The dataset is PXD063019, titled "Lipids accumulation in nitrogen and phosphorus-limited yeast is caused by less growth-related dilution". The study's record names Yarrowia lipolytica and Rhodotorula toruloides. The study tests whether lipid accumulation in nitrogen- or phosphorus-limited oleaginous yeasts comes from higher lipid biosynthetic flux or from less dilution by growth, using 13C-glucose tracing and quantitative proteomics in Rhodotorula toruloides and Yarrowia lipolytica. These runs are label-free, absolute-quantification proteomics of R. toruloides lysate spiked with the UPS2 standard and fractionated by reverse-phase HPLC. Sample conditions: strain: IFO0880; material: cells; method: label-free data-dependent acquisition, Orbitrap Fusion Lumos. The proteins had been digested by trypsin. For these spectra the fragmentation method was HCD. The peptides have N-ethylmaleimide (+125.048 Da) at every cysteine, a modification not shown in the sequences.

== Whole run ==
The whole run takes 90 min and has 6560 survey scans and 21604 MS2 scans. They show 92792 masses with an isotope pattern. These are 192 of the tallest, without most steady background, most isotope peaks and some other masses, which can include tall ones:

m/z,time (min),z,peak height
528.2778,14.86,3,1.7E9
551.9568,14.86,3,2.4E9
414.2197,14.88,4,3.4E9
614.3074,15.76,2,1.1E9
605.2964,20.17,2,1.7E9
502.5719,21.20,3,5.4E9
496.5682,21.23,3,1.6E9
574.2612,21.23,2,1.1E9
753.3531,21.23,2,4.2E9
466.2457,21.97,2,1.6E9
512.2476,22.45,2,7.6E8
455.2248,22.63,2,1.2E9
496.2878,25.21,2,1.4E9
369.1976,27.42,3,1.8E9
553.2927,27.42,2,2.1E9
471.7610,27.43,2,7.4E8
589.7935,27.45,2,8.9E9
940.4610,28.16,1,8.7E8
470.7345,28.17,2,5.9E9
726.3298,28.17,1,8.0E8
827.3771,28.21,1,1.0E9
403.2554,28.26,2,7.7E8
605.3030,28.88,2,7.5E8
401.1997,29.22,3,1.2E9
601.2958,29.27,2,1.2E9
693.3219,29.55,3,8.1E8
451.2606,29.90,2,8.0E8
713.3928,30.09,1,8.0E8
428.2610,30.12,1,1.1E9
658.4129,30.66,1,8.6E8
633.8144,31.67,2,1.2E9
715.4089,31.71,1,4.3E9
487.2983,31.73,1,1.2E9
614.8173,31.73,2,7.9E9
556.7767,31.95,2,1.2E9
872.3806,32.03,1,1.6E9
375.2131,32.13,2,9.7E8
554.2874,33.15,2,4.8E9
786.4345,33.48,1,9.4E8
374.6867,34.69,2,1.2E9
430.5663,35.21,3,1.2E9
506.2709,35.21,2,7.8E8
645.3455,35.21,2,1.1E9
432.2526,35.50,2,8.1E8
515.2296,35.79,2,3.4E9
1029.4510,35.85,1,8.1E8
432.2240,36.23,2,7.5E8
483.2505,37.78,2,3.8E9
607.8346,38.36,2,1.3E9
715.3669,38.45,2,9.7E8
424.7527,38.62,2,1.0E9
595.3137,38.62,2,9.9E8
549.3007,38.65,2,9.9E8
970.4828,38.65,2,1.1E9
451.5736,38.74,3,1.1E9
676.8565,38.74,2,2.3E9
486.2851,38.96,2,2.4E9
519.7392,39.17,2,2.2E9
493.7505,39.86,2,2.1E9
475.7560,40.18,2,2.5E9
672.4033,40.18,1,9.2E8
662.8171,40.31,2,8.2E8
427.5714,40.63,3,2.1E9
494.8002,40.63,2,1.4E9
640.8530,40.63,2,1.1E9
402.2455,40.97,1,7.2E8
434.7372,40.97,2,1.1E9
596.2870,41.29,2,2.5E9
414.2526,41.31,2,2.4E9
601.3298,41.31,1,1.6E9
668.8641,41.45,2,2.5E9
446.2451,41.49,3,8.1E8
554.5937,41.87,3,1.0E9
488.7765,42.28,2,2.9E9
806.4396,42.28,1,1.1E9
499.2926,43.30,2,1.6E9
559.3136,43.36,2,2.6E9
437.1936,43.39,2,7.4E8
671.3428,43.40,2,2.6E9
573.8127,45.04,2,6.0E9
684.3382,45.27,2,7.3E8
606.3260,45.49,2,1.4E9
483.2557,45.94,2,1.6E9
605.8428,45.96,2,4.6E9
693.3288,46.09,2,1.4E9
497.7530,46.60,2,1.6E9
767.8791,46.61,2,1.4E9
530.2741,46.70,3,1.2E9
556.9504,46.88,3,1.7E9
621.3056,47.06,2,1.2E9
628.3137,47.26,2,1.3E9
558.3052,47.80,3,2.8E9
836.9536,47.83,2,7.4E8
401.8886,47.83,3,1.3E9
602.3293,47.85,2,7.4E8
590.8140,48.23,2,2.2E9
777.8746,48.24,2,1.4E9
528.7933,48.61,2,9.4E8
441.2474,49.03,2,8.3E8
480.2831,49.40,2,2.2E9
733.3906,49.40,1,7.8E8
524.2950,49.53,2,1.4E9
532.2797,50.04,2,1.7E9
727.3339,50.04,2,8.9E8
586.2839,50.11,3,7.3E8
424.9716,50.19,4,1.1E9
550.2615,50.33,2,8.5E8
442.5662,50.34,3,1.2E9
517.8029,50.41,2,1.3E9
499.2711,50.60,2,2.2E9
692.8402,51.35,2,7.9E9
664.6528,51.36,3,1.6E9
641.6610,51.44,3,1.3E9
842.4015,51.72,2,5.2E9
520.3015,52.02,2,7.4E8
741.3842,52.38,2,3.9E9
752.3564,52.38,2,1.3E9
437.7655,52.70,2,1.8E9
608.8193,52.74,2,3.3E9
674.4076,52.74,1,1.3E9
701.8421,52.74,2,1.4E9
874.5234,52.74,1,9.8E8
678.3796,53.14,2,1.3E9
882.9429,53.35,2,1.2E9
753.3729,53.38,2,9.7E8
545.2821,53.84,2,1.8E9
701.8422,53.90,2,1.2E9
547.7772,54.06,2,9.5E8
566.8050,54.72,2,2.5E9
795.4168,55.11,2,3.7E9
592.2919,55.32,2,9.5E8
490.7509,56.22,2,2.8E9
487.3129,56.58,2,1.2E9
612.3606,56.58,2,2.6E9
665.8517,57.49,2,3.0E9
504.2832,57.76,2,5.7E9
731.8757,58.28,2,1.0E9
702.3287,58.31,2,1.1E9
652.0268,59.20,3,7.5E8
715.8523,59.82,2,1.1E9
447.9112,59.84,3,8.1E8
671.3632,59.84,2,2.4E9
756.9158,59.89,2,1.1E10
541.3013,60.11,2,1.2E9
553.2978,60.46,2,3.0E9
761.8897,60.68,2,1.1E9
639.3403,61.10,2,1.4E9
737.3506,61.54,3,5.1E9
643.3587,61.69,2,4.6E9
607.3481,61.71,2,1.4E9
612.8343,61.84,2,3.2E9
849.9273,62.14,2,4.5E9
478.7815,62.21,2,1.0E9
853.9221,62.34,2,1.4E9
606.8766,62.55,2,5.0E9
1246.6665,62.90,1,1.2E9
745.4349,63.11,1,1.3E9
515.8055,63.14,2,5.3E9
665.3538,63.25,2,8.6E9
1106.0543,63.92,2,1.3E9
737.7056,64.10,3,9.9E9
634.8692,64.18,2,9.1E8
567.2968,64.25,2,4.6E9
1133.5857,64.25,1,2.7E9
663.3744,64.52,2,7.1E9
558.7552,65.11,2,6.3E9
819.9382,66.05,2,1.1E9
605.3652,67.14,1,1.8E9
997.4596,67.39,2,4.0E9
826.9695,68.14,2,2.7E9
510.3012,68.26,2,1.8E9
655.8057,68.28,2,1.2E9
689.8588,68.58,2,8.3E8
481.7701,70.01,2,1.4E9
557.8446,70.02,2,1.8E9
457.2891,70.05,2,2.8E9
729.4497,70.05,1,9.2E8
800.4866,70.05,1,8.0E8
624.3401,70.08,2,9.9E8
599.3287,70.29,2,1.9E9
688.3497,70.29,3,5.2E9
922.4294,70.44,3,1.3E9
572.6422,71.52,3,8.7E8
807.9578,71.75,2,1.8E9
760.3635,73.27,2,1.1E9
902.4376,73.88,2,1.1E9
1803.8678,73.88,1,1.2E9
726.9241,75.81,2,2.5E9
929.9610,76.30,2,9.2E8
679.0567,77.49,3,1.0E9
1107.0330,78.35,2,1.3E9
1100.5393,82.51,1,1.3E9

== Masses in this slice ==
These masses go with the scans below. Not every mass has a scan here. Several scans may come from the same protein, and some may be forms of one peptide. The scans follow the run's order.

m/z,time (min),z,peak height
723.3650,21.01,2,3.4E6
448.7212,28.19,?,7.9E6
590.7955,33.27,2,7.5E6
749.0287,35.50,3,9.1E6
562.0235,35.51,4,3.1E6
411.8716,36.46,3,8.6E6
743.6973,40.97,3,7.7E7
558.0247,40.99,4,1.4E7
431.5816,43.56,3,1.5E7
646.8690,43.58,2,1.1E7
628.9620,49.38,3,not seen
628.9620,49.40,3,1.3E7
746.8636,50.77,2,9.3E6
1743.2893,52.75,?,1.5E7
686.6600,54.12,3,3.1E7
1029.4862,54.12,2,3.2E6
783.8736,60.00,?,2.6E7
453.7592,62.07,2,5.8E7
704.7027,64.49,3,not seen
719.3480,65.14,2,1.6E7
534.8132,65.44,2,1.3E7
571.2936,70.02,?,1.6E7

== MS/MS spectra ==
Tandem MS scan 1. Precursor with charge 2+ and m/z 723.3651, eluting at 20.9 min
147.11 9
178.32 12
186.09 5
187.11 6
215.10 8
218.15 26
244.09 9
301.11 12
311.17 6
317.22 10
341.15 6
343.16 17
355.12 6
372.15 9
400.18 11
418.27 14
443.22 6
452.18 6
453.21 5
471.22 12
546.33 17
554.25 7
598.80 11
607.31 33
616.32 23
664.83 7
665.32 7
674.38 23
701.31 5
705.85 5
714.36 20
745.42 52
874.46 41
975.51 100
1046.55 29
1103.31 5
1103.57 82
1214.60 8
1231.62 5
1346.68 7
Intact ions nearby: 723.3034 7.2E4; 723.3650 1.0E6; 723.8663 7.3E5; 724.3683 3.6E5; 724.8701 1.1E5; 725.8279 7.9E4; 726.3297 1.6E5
Putative IDs:
1. VDQGATEAQQTVAK (confidence 99%)
Protein: BY PROTMAP: gi|342320670|gb|EGU12609.1| Proteophosphoglycan ppg4 [Rhodotorula glutinis ATCC 204091] (FGENESH: predicted gene_1.681, A0A0K3C8L8)
Assigned peaks:
m/z 147.11: y1
m/z 186.09: int(QG)
m/z 187.11: a2
m/z 215.10: b2
m/z 218.15: y2
m/z 244.09: int(DQ)
m/z 301.11: int(DQG)
m/z 317.22: y3
m/z 343.16: b3
m/z 372.15: int(DQGA)
m/z 400.18: b4
m/z 418.27: y4
m/z 443.22: a5
m/z 453.21: b5-18
m/z 471.22: b5
m/z 546.33: y5
m/z 554.25: b6-18
m/z 607.31: y12-18^2+
m/z 616.32: y12^2+
m/z 664.83: y13-18^2+
m/z 665.32: y13-17^2+
m/z 674.38: y6
m/z 701.31: b7
m/z 714.36: precursor-18^2+
m/z 745.42: y7
m/z 874.46: y8
m/z 975.51: y9
m/z 1046.55: y10
m/z 1103.57: y11
m/z 1214.60: y12-17
m/z 1231.62: y12

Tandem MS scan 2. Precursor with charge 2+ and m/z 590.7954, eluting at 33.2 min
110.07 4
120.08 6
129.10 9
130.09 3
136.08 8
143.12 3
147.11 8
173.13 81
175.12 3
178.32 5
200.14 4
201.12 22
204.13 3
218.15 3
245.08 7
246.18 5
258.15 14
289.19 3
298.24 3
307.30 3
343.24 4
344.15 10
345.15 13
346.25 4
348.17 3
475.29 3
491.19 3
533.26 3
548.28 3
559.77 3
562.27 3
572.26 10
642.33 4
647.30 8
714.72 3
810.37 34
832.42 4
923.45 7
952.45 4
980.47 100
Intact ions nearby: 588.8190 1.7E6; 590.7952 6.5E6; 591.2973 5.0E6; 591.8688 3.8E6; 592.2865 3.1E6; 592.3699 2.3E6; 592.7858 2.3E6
Putative IDs:
1. TVGLYNEDAAK (confidence 99%)
Protein: BY PROTMAP: gi|342320670|gb|EGU12609.1| Proteophosphoglycan ppg4 [Rhodotorula glutinis ATCC 204091] (FGENESH: predicted gene_1.681, A0A0K3C8L8)
Assigned peaks:
m/z 129.10: y1-18
m/z 130.09: y1-17
m/z 136.08: imm(Y)
m/z 147.11: y1
m/z 173.13: a2
m/z 200.14: y2-18
m/z 201.12: b2
m/z 218.15: y2
m/z 245.08: int(ED)
m/z 258.15: b3
m/z 289.19: y3
m/z 533.26: y5
m/z 647.30: y6
m/z 810.37: y7
m/z 923.45: y8
m/z 980.47: y9

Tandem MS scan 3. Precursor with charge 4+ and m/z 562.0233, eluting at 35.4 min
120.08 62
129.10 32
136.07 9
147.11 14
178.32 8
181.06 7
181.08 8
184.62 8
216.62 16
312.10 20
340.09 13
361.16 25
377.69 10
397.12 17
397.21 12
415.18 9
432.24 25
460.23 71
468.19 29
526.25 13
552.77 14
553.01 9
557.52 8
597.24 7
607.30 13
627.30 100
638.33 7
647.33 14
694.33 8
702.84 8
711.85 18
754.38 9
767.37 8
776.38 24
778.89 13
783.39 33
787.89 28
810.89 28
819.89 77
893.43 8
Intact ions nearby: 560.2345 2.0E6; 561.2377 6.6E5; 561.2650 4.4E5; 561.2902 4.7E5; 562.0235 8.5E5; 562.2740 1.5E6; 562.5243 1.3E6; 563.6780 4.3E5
Putative IDs:
1. RGM[Oxidation]VFSEEQRPGTPM[Oxidation]YTVK (confidence 90%)
Protein: Elongation factor 2 (AAT19DRAFT_14093, A0A2T0AAN7)
Assigned peaks:
m/z 120.08: imm(F)
m/z 129.10: y1-18
m/z 136.07: imm(Y)
m/z 147.11: y1
m/z 181.08: b3^2+
m/z 361.16: b3
m/z 377.69: y6^2+
m/z 432.24: a4
m/z 460.23: b4
m/z 557.52: precursor-18^4+
m/z 607.30: b5
m/z 638.33: y11-18^2+
m/z 647.33: y11^2+
m/z 694.33: b6
m/z 702.84: y12-18^2+
m/z 711.85: y12^2+
m/z 754.38: y6
m/z 767.37: y13-18^2+
m/z 776.38: y13^2+
m/z 787.89: y14-64^2+
m/z 810.89: y14-18^2+
m/z 819.89: y14^2+
m/z 893.43: y15^2+

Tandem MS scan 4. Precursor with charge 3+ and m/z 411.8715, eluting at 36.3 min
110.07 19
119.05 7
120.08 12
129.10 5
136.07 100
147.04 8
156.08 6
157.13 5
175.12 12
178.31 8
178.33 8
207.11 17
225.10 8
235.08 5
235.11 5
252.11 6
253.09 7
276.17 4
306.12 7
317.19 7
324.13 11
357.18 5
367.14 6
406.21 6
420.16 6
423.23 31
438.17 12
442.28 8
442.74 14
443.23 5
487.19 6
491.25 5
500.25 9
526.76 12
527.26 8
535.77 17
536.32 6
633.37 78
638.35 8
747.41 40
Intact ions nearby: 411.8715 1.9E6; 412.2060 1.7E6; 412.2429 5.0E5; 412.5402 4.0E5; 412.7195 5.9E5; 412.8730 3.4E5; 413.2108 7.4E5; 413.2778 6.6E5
Putative IDs:
1. YAN[Deamidated]HNPIFTR (confidence 98%)
Protein: BY PROTMAP: gi|342320670|gb|EGU12609.1| Proteophosphoglycan ppg4 [Rhodotorula glutinis ATCC 204091] (FGENESH: predicted gene_1.681, A0A0K3C8L8)
Assigned peaks:
m/z 110.07: imm(H)
m/z 120.08: imm(F)
m/z 136.07: imm(Y)
m/z 175.12: y1
m/z 207.11: a2
m/z 225.10: int(N[Deamidated]H-28)
m/z 235.11: b2
m/z 252.11: int(HN)
m/z 253.09: int(N[Deamidated]H)
m/z 276.17: y2
m/z 317.19: y5^2+
m/z 324.13: int(AN[Deamidated]H)
m/z 367.14: int(N[Deamidated]HN)
m/z 406.21: y3-17
m/z 423.23: y3
m/z 438.17: int(AN[Deamidated]HN)
m/z 442.74: y7^2+
m/z 487.19: b4
m/z 491.25: y8-18^2+
m/z 500.25: y8^2+
m/z 526.76: y9-18^2+
m/z 527.26: y9-17^2+
m/z 535.77: y9^2+
m/z 536.32: y4
m/z 633.37: y5
m/z 747.41: y6

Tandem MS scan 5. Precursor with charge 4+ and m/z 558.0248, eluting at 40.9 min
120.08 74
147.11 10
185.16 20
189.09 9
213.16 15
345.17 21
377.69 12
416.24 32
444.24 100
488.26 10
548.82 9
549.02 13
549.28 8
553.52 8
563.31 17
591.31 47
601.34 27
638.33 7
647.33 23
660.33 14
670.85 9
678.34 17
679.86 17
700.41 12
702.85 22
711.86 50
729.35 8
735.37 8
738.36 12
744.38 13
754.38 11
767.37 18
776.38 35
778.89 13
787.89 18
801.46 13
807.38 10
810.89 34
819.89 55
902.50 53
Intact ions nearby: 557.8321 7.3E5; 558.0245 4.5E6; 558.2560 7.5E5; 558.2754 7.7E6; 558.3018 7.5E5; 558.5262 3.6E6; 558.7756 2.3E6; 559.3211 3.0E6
Compared with scan 3, the neutral mass is about 15.99 Da lighter. The peaks in common include that scan's y1, y6, y6^2+, y11^2+, y12^2+, y13^2+ and y14^2+. Moved by the same mass: that scan's b3 to 345.17, b4 to 444.24, b5 to 591.31, b6 to 678.34.
Putative IDs:
1. RGMVFSEEQRPGTPM[Oxidation]YTVK (confidence 90%)
Protein: Elongation factor 2 (AAT19DRAFT_14093, A0A2T0AAN7)
Assigned peaks:
m/z 120.08: imm(F)
m/z 147.11: y1
m/z 345.17: b3
m/z 377.69: y6^2+
m/z 416.24: a4
m/z 444.24: b4
m/z 553.52: precursor-18^4+
m/z 563.31: a5
m/z 591.31: b5
m/z 638.33: y11-18^2+
m/z 647.33: y11^2+
m/z 660.33: b6-18
m/z 678.34: b6
m/z 679.86: y12-64^2+
m/z 702.85: y12-18^2+
m/z 711.86: y12^2+
m/z 729.35: b13-18^2+
m/z 738.36: b13^2+
m/z 744.38: y13-64^2+
m/z 754.38: y6
m/z 767.37: y13-18^2+
m/z 776.38: y13^2+
m/z 787.89: y14-64^2+
m/z 807.38: b7
m/z 810.89: y14-18^2+
m/z 819.89: y14^2+

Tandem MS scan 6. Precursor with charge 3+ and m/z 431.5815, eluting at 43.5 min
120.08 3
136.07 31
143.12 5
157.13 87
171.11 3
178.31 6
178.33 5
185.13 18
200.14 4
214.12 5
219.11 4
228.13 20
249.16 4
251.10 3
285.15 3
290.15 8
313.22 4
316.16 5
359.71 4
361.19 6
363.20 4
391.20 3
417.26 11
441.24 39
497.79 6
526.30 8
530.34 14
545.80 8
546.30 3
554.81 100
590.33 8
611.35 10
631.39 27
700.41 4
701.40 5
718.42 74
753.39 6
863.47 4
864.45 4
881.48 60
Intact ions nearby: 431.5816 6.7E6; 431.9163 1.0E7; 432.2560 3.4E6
Putative IDs:
1. ALGGIYSTLNRK (confidence 99%)
Protein: Elongation factor 2 (AAT19DRAFT_14093, A0A2T0AAN7)
Assigned peaks:
m/z 136.07: imm(Y)
m/z 143.12: int(LG-28)
m/z 157.13: a2
m/z 171.11: int(LG)
m/z 185.13: b2
m/z 200.14: int(LN-28)
m/z 228.13: int(LN)
m/z 251.10: int(YS)
m/z 359.71: y6^2+
m/z 391.20: int(GGIY)
m/z 417.26: y3
m/z 441.24: y7^2+
m/z 497.79: y8^2+
m/z 526.30: y9^2+
m/z 530.34: y4
m/z 545.80: y10-18^2+
m/z 546.30: y10-17^2+
m/z 554.81: y10^2+
m/z 611.35: y11^2+
m/z 631.39: y5
m/z 700.41: y6-18
m/z 701.40: y6-17
m/z 718.42: y6
m/z 863.47: y7-18
m/z 864.45: y7-17
m/z 881.48: y7

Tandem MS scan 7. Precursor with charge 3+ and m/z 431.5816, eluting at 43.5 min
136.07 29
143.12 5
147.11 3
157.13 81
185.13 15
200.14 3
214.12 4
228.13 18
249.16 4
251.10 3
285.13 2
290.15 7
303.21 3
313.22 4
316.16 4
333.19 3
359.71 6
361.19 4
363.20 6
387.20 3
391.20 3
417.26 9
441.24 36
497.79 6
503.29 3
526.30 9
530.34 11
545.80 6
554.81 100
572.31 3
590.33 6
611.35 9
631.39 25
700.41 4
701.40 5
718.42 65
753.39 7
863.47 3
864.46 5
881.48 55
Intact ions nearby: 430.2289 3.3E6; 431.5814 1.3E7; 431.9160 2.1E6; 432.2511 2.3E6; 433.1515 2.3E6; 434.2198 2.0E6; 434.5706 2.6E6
The same precursor as scan 6 and at about the same time. The peaks in common include scan 6's y6, y6^2+, y7, y7^2+, y8^2+, y9^2+, y10^2+ and y11^2+.
Putative IDs:
1. ALGGIYSTLNRK (confidence 99%)
Protein: Elongation factor 2 (AAT19DRAFT_14093, A0A2T0AAN7)
Assigned peaks:
m/z 136.07: imm(Y)
m/z 147.11: y1
m/z 157.13: a2
m/z 185.13: b2
m/z 200.14: int(LN-28)
m/z 228.13: int(LN)
m/z 251.10: int(YS)
m/z 303.21: y2
m/z 359.71: y6^2+
m/z 391.20: int(GGIY)
m/z 417.26: y3
m/z 441.24: y7^2+
m/z 497.79: y8^2+
m/z 526.30: y9^2+
m/z 530.34: y4
m/z 545.80: y10-18^2+
m/z 554.81: y10^2+
m/z 611.35: y11^2+
m/z 631.39: y5
m/z 700.41: y6-18
m/z 701.40: y6-17
m/z 718.42: y6
m/z 863.47: y7-18
m/z 864.46: y7-17
m/z 881.48: y7

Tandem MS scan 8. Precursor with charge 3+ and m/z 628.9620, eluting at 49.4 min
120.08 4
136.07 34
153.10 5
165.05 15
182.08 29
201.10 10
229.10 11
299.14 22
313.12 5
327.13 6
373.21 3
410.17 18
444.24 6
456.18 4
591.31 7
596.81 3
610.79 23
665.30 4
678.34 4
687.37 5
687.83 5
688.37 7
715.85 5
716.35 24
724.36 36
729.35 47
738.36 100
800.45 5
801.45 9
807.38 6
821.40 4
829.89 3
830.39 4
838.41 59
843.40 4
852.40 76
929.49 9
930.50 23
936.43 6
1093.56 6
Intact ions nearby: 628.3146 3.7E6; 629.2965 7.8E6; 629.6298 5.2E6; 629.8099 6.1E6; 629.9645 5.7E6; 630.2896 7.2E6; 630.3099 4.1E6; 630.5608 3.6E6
Compared with scan 5, the neutral mass is about 344.21 Da lighter. Recurring here: scan 5's b4, b5, b6, b7 and b13^2+. Shifted by that mass: that scan's y6 to 410.17 (y3 here).
Putative IDs:
1. RGMVFSEEQRPGTPMY (confidence 99%)
Protein: Elongation factor 2 (AAT19DRAFT_14093, A0A2T0AAN7)
Assigned peaks:
m/z 120.08: imm(F)
m/z 136.07: imm(Y)
m/z 182.08: y1
m/z 201.10: int(PM-28)
m/z 229.10: int(PM)
m/z 313.12: y2
m/z 410.17: y3
m/z 444.24: b4
m/z 591.31: b5
m/z 610.79: b10^2+
m/z 665.30: y6
m/z 678.34: b6
m/z 687.83: b12^2+
m/z 729.35: b13-18^2+
m/z 738.36: b13^2+
m/z 807.38: b7
m/z 821.40: y7
m/z 843.40: b15-18^2+
m/z 852.40: b15^2+
m/z 936.43: b8

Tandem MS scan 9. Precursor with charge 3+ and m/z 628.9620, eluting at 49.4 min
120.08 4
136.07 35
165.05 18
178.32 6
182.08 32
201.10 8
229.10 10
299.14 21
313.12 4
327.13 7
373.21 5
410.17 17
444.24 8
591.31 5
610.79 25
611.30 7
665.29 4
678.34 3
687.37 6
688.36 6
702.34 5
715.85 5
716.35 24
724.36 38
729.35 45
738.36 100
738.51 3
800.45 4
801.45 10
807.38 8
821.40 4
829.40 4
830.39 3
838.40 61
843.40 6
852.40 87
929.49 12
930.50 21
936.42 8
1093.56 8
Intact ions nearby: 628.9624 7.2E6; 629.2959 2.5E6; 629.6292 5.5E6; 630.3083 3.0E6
Same precursor as scan 8 and at about the same time. Recurring here: that scan's b10^2+, b13^2+, b15^2+, y1, y2, y3, y6 and y7.
Putative IDs:
1. RGMVFSEEQRPGTPMY (confidence 99%)
Protein: Elongation factor 2 (AAT19DRAFT_14093, A0A2T0AAN7)
Assigned peaks:
m/z 120.08: imm(F)
m/z 136.07: imm(Y)
m/z 182.08: y1
m/z 201.10: int(PM-28)
m/z 229.10: int(PM)
m/z 313.12: y2
m/z 410.17: y3
m/z 444.24: b4
m/z 591.31: b5
m/z 610.79: b10^2+
m/z 665.29: y6
m/z 678.34: b6
m/z 729.35: b13-18^2+
m/z 738.36: b13^2+
m/z 807.38: b7
m/z 821.40: y7
m/z 843.40: b15-18^2+
m/z 852.40: b15^2+
m/z 936.42: b8

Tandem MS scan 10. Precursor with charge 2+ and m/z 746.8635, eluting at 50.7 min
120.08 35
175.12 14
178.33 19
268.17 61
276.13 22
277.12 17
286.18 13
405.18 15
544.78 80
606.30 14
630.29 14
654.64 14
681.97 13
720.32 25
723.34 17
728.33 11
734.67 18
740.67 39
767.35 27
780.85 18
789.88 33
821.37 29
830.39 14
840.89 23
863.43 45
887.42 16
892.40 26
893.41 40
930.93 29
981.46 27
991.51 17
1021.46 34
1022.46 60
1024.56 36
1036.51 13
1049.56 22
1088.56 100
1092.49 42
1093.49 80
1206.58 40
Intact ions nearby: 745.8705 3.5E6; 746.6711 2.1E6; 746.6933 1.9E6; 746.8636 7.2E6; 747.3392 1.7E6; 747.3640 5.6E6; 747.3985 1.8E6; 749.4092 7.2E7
Putative IDs:
1. AGFEPGASAVLM[Oxidation]NGR (confidence 90%)
Protein: BY PROTMAP: gi|342320670|gb|EGU12609.1| Proteophosphoglycan ppg4 [Rhodotorula glutinis ATCC 204091] (FGENESH: predicted gene_1.681, A0A0K3C8L8)
Assigned peaks:
m/z 120.08: imm(F)
m/z 175.12: y1
m/z 276.13: b3
m/z 405.18: b4
m/z 544.78: y11^2+
m/z 606.30: y5
m/z 630.29: b7
m/z 863.43: y8
m/z 887.42: b10
m/z 991.51: y10
m/z 1088.56: y11

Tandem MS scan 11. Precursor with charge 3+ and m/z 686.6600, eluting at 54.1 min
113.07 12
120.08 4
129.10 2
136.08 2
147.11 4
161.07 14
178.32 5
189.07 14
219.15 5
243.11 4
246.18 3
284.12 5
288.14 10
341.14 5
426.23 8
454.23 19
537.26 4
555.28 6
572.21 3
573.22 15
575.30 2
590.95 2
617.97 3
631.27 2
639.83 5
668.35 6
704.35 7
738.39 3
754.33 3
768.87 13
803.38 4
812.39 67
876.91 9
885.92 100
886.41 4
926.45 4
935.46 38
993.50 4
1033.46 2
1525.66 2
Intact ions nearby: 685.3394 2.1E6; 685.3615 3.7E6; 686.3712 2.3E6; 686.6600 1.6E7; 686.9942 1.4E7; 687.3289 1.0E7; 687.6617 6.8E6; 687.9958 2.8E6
Putative IDs:
1. GMVFSEEQ[Deamidated]RPGTPMYTVK (confidence 98%)
Protein: Elongation factor 2 (AAT19DRAFT_14093, A0A2T0AAN7)
Assigned peaks:
m/z 120.08: imm(F)
m/z 129.10: y1-18
m/z 136.08: imm(Y)
m/z 147.11: y1
m/z 161.07: a2
m/z 189.07: b2
m/z 246.18: y2
m/z 288.14: b3
m/z 575.30: y10^2+
m/z 590.95: y15^3+
m/z 639.83: y11^2+
m/z 704.35: y12^2+
m/z 738.39: y6
m/z 768.87: y13^2+
m/z 803.38: y14-18^2+
m/z 812.39: y14^2+
m/z 876.91: y15-18^2+
m/z 885.92: y15^2+
m/z 926.45: y16-18^2+
m/z 935.46: y16^2+
m/z 993.50: y9

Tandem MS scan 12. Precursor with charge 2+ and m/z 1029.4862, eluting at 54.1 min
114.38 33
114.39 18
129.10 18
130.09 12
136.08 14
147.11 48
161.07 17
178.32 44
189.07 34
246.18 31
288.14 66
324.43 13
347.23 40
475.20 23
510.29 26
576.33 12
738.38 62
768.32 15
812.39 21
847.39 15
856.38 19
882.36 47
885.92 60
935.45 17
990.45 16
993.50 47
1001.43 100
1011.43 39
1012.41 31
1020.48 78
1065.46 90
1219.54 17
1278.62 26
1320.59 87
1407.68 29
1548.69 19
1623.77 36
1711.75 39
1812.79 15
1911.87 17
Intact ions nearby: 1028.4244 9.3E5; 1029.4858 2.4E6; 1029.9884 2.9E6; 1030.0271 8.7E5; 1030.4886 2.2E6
The same neutral mass as scan 11, at another charge and at about the same time. A modification may sit on another residue here, which would move the fragments between the two sites. Shared peaks include that scan's y1, y2, y6 and y9.
Putative IDs:
1. [Acetyl]-M[Oxidation]VFSEEQRPGTPMYTVK (confidence 90%)
Protein: Elongation factor 2 (AAT19DRAFT_14093, A0A2T0AAN7)
Assigned peaks:
m/z 129.10: y1-18
m/z 130.09: y1-17
m/z 136.08: imm(Y)
m/z 147.11: y1
m/z 246.18: y2
m/z 347.23: y3
m/z 510.29: y4
m/z 738.38: y6
m/z 856.38: b14^2+
m/z 993.50: y9
m/z 1020.48: precursor-18^2+
m/z 1065.46: b8
m/z 1219.54: b10
m/z 1320.59: b11
m/z 1548.69: b13
m/z 1711.75: b14
m/z 1812.79: b15
m/z 1911.87: b16

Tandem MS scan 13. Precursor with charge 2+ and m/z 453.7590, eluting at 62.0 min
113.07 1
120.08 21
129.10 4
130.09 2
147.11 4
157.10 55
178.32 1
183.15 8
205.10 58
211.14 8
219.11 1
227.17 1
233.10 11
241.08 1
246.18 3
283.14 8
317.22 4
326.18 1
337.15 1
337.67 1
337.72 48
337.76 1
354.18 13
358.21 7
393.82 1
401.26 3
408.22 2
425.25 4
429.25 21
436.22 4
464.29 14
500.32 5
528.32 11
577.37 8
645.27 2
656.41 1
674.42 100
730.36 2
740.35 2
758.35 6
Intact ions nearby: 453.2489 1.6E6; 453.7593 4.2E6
Putative IDs:
1. TMPLFAVK (confidence 99%)
Protein: BY PROTMAP: gi|342320670|gb|EGU12609.1| Proteophosphoglycan ppg4 [Rhodotorula glutinis ATCC 204091] (FGENESH: predicted gene_1.681, A0A0K3C8L8)
Assigned peaks:
m/z 120.08: imm(F)
m/z 129.10: y1-18
m/z 130.09: y1-17
m/z 147.11: y1
m/z 183.15: int(PL-28)
m/z 205.10: a2
m/z 211.14: int(PL)
m/z 219.11: int(FA)
m/z 233.10: b2
m/z 246.18: y2
m/z 317.22: y3
m/z 337.72: y6^2+
m/z 358.21: int(PLF)
m/z 429.25: int(PLFA)
m/z 464.29: y4
m/z 528.32: int(PLFAV)
m/z 577.37: y5
m/z 674.42: y6

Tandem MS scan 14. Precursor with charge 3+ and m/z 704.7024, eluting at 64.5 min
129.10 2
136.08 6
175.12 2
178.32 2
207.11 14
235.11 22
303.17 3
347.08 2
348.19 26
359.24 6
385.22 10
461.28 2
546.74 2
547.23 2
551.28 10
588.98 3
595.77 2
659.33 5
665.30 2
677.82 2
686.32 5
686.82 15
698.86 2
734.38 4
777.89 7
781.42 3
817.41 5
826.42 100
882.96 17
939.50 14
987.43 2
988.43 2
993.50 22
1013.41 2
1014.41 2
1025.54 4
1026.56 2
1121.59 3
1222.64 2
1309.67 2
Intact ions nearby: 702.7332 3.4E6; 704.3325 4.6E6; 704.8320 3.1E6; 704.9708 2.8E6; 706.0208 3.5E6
Putative IDs:
1. AYLLPSASSTKPDFTTLSGR (confidence 99%)
Protein: BY PROTMAP: gi|342320670|gb|EGU12609.1| Proteophosphoglycan ppg4 [Rhodotorula glutinis ATCC 204091] (FGENESH: predicted gene_1.681, A0A0K3C8L8)
Assigned peaks:
m/z 136.08: imm(Y)
m/z 175.12: y1
m/z 207.11: a2
m/z 235.11: b2
m/z 348.19: b3
m/z 461.28: b4
m/z 588.98: y17^3+
m/z 698.86: y13^2+
m/z 734.38: y14^2+
m/z 777.89: y15^2+
m/z 781.42: y7
m/z 817.41: y16-18^2+
m/z 826.42: y16^2+
m/z 882.96: y17^2+
m/z 939.50: y18^2+
m/z 993.50: y9
m/z 1121.59: y10
m/z 1222.64: y11
m/z 1309.67: y12

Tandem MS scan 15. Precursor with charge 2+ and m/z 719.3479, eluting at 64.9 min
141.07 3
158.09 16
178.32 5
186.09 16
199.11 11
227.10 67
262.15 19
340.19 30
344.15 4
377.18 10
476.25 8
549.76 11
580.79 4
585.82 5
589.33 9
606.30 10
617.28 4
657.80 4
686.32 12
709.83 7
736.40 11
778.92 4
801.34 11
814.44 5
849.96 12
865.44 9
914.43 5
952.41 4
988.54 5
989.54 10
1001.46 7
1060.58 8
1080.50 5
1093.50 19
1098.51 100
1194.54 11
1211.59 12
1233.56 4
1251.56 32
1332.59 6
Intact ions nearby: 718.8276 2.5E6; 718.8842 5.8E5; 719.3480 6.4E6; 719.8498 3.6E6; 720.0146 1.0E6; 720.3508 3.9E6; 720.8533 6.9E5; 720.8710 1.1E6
Putative IDs:
1. PEIPSLDNFYDK (confidence 99%)
Protein: Elongation factor 2 (AAT19DRAFT_14093, A0A2T0AAN7)
Assigned peaks:
m/z 199.11: a2
m/z 227.10: b2
m/z 340.19: b3
m/z 549.76: y9^2+
m/z 606.30: y10^2+
m/z 686.32: y5
m/z 801.34: y6
m/z 914.43: y7
m/z 1001.46: y8
m/z 1080.50: y9-18
m/z 1098.51: y9
m/z 1211.59: y10

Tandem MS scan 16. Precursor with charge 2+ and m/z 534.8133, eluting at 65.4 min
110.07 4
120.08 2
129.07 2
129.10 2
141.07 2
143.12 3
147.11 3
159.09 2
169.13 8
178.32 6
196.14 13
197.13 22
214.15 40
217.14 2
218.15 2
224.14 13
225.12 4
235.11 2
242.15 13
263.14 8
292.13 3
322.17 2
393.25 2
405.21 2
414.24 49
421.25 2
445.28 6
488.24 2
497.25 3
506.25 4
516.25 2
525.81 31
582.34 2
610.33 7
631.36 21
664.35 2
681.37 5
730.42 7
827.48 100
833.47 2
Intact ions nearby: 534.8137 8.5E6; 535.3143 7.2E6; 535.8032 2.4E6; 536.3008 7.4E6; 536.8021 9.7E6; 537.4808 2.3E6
Putative IDs:
1. QLPVWNLAK (confidence 99%)
Protein: Proteophosphoglycan ppg4 (FGENESH: predicted gene_12.35, A0A0K3CK00)
Assigned peaks:
m/z 129.10: y1-18
m/z 147.11: y1
m/z 159.09: imm(W)
m/z 169.13: int(PV-28)
m/z 197.13: int(PV)
m/z 214.15: a2
m/z 218.15: y2
m/z 224.14: b2-18
m/z 225.12: b2-17
m/z 242.15: b2
m/z 322.17: b3-17
m/z 414.24: y7^2+
m/z 421.25: b4-17
m/z 445.28: y4
m/z 497.25: int(PVWN)
m/z 525.81: precursor-18^2+
m/z 610.33: int(PVWNL)
m/z 631.36: y5
m/z 681.37: int(PVWNLA)
m/z 730.42: y6
m/z 827.48: y7
m/z 833.47: b7-18

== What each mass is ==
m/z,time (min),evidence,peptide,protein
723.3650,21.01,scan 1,VDQGATEAQQTVAK,BY PROTMAP: gi|342320670|gb|EGU12609.1| Proteophosphoglycan ppg4 [Rhodotorula glutinis ATCC 204091] (A0A0K3C8L8)
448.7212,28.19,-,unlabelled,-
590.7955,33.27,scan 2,TVGLYNEDAAK,BY PROTMAP: gi|342320670|gb|EGU12609.1| Proteophosphoglycan ppg4 [Rhodotorula glutinis ATCC 204091] (A0A0K3C8L8)
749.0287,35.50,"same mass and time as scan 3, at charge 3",RGM[Oxidation]VFSEEQRPGTPM[Oxidation]YTVK,Elongation factor 2 (A0A2T0AAN7)
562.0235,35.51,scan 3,RGM[Oxidation]VFSEEQRPGTPM[Oxidation]YTVK,Elongation factor 2 (A0A2T0AAN7)
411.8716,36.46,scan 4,YAN[Deamidated]HNPIFTR,BY PROTMAP: gi|342320670|gb|EGU12609.1| Proteophosphoglycan ppg4 [Rhodotorula glutinis ATCC 204091] (A0A0K3C8L8)
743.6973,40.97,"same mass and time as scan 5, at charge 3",RGMVFSEEQRPGTPM[Oxidation]YTVK,Elongation factor 2 (A0A2T0AAN7)
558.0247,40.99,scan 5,RGMVFSEEQRPGTPM[Oxidation]YTVK,Elongation factor 2 (A0A2T0AAN7)
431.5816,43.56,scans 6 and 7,ALGGIYSTLNRK,Elongation factor 2 (A0A2T0AAN7)
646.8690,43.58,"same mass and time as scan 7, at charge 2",ALGGIYSTLNRK,Elongation factor 2 (A0A2T0AAN7)
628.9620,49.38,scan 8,RGMVFSEEQRPGTPMY,Elongation factor 2 (A0A2T0AAN7)
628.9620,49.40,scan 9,RGMVFSEEQRPGTPMY,Elongation factor 2 (A0A2T0AAN7)
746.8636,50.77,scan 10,AGFEPGASAVLM[Oxidation]NGR,BY PROTMAP: gi|342320670|gb|EGU12609.1| Proteophosphoglycan ppg4 [Rhodotorula glutinis ATCC 204091] (A0A0K3C8L8)
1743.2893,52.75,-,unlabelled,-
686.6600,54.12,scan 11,GMVFSEEQ[Deamidated]RPGTPMYTVK,Elongation factor 2 (A0A2T0AAN7)
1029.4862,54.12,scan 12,[Acetyl]-M[Oxidation]VFSEEQRPGTPMYTVK,Elongation factor 2 (A0A2T0AAN7)
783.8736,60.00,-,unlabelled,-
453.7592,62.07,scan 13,TMPLFAVK,BY PROTMAP: gi|342320670|gb|EGU12609.1| Proteophosphoglycan ppg4 [Rhodotorula glutinis ATCC 204091] (A0A0K3C8L8)
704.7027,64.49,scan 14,AYLLPSASSTKPDFTTLSGR,BY PROTMAP: gi|342320670|gb|EGU12609.1| Proteophosphoglycan ppg4 [Rhodotorula glutinis ATCC 204091] (A0A0K3C8L8)
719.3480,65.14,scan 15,PEIPSLDNFYDK,Elongation factor 2 (A0A2T0AAN7)
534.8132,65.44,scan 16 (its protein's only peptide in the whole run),QLPVWNLAK,Proteophosphoglycan ppg4 (A0A0K3CK00) (rests on one peptide)
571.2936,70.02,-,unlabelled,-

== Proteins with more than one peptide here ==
- Scans 1, 2, 4, 10, 13 and 14: 6 peptides of BY PROTMAP: gi|342320670|gb|EGU12609.1| Proteophosphoglycan ppg4 [Rhodotorula glutinis ATCC 204091] (FGENESH: predicted gene_1.681, A0A0K3C8L8). These scans cover residues 387-396, 673-683, 853-866, 879-893 and 1008-1035 of its 1120 residues.
- Scans 3, 5, 6, 7, 8, 9, 11, 12 and 15: 6 peptides of Elongation factor 2 (AAT19DRAFT_14093, A0A2T0AAN7). These scans cover residues 783-813 and 874-885 of its 886 residues.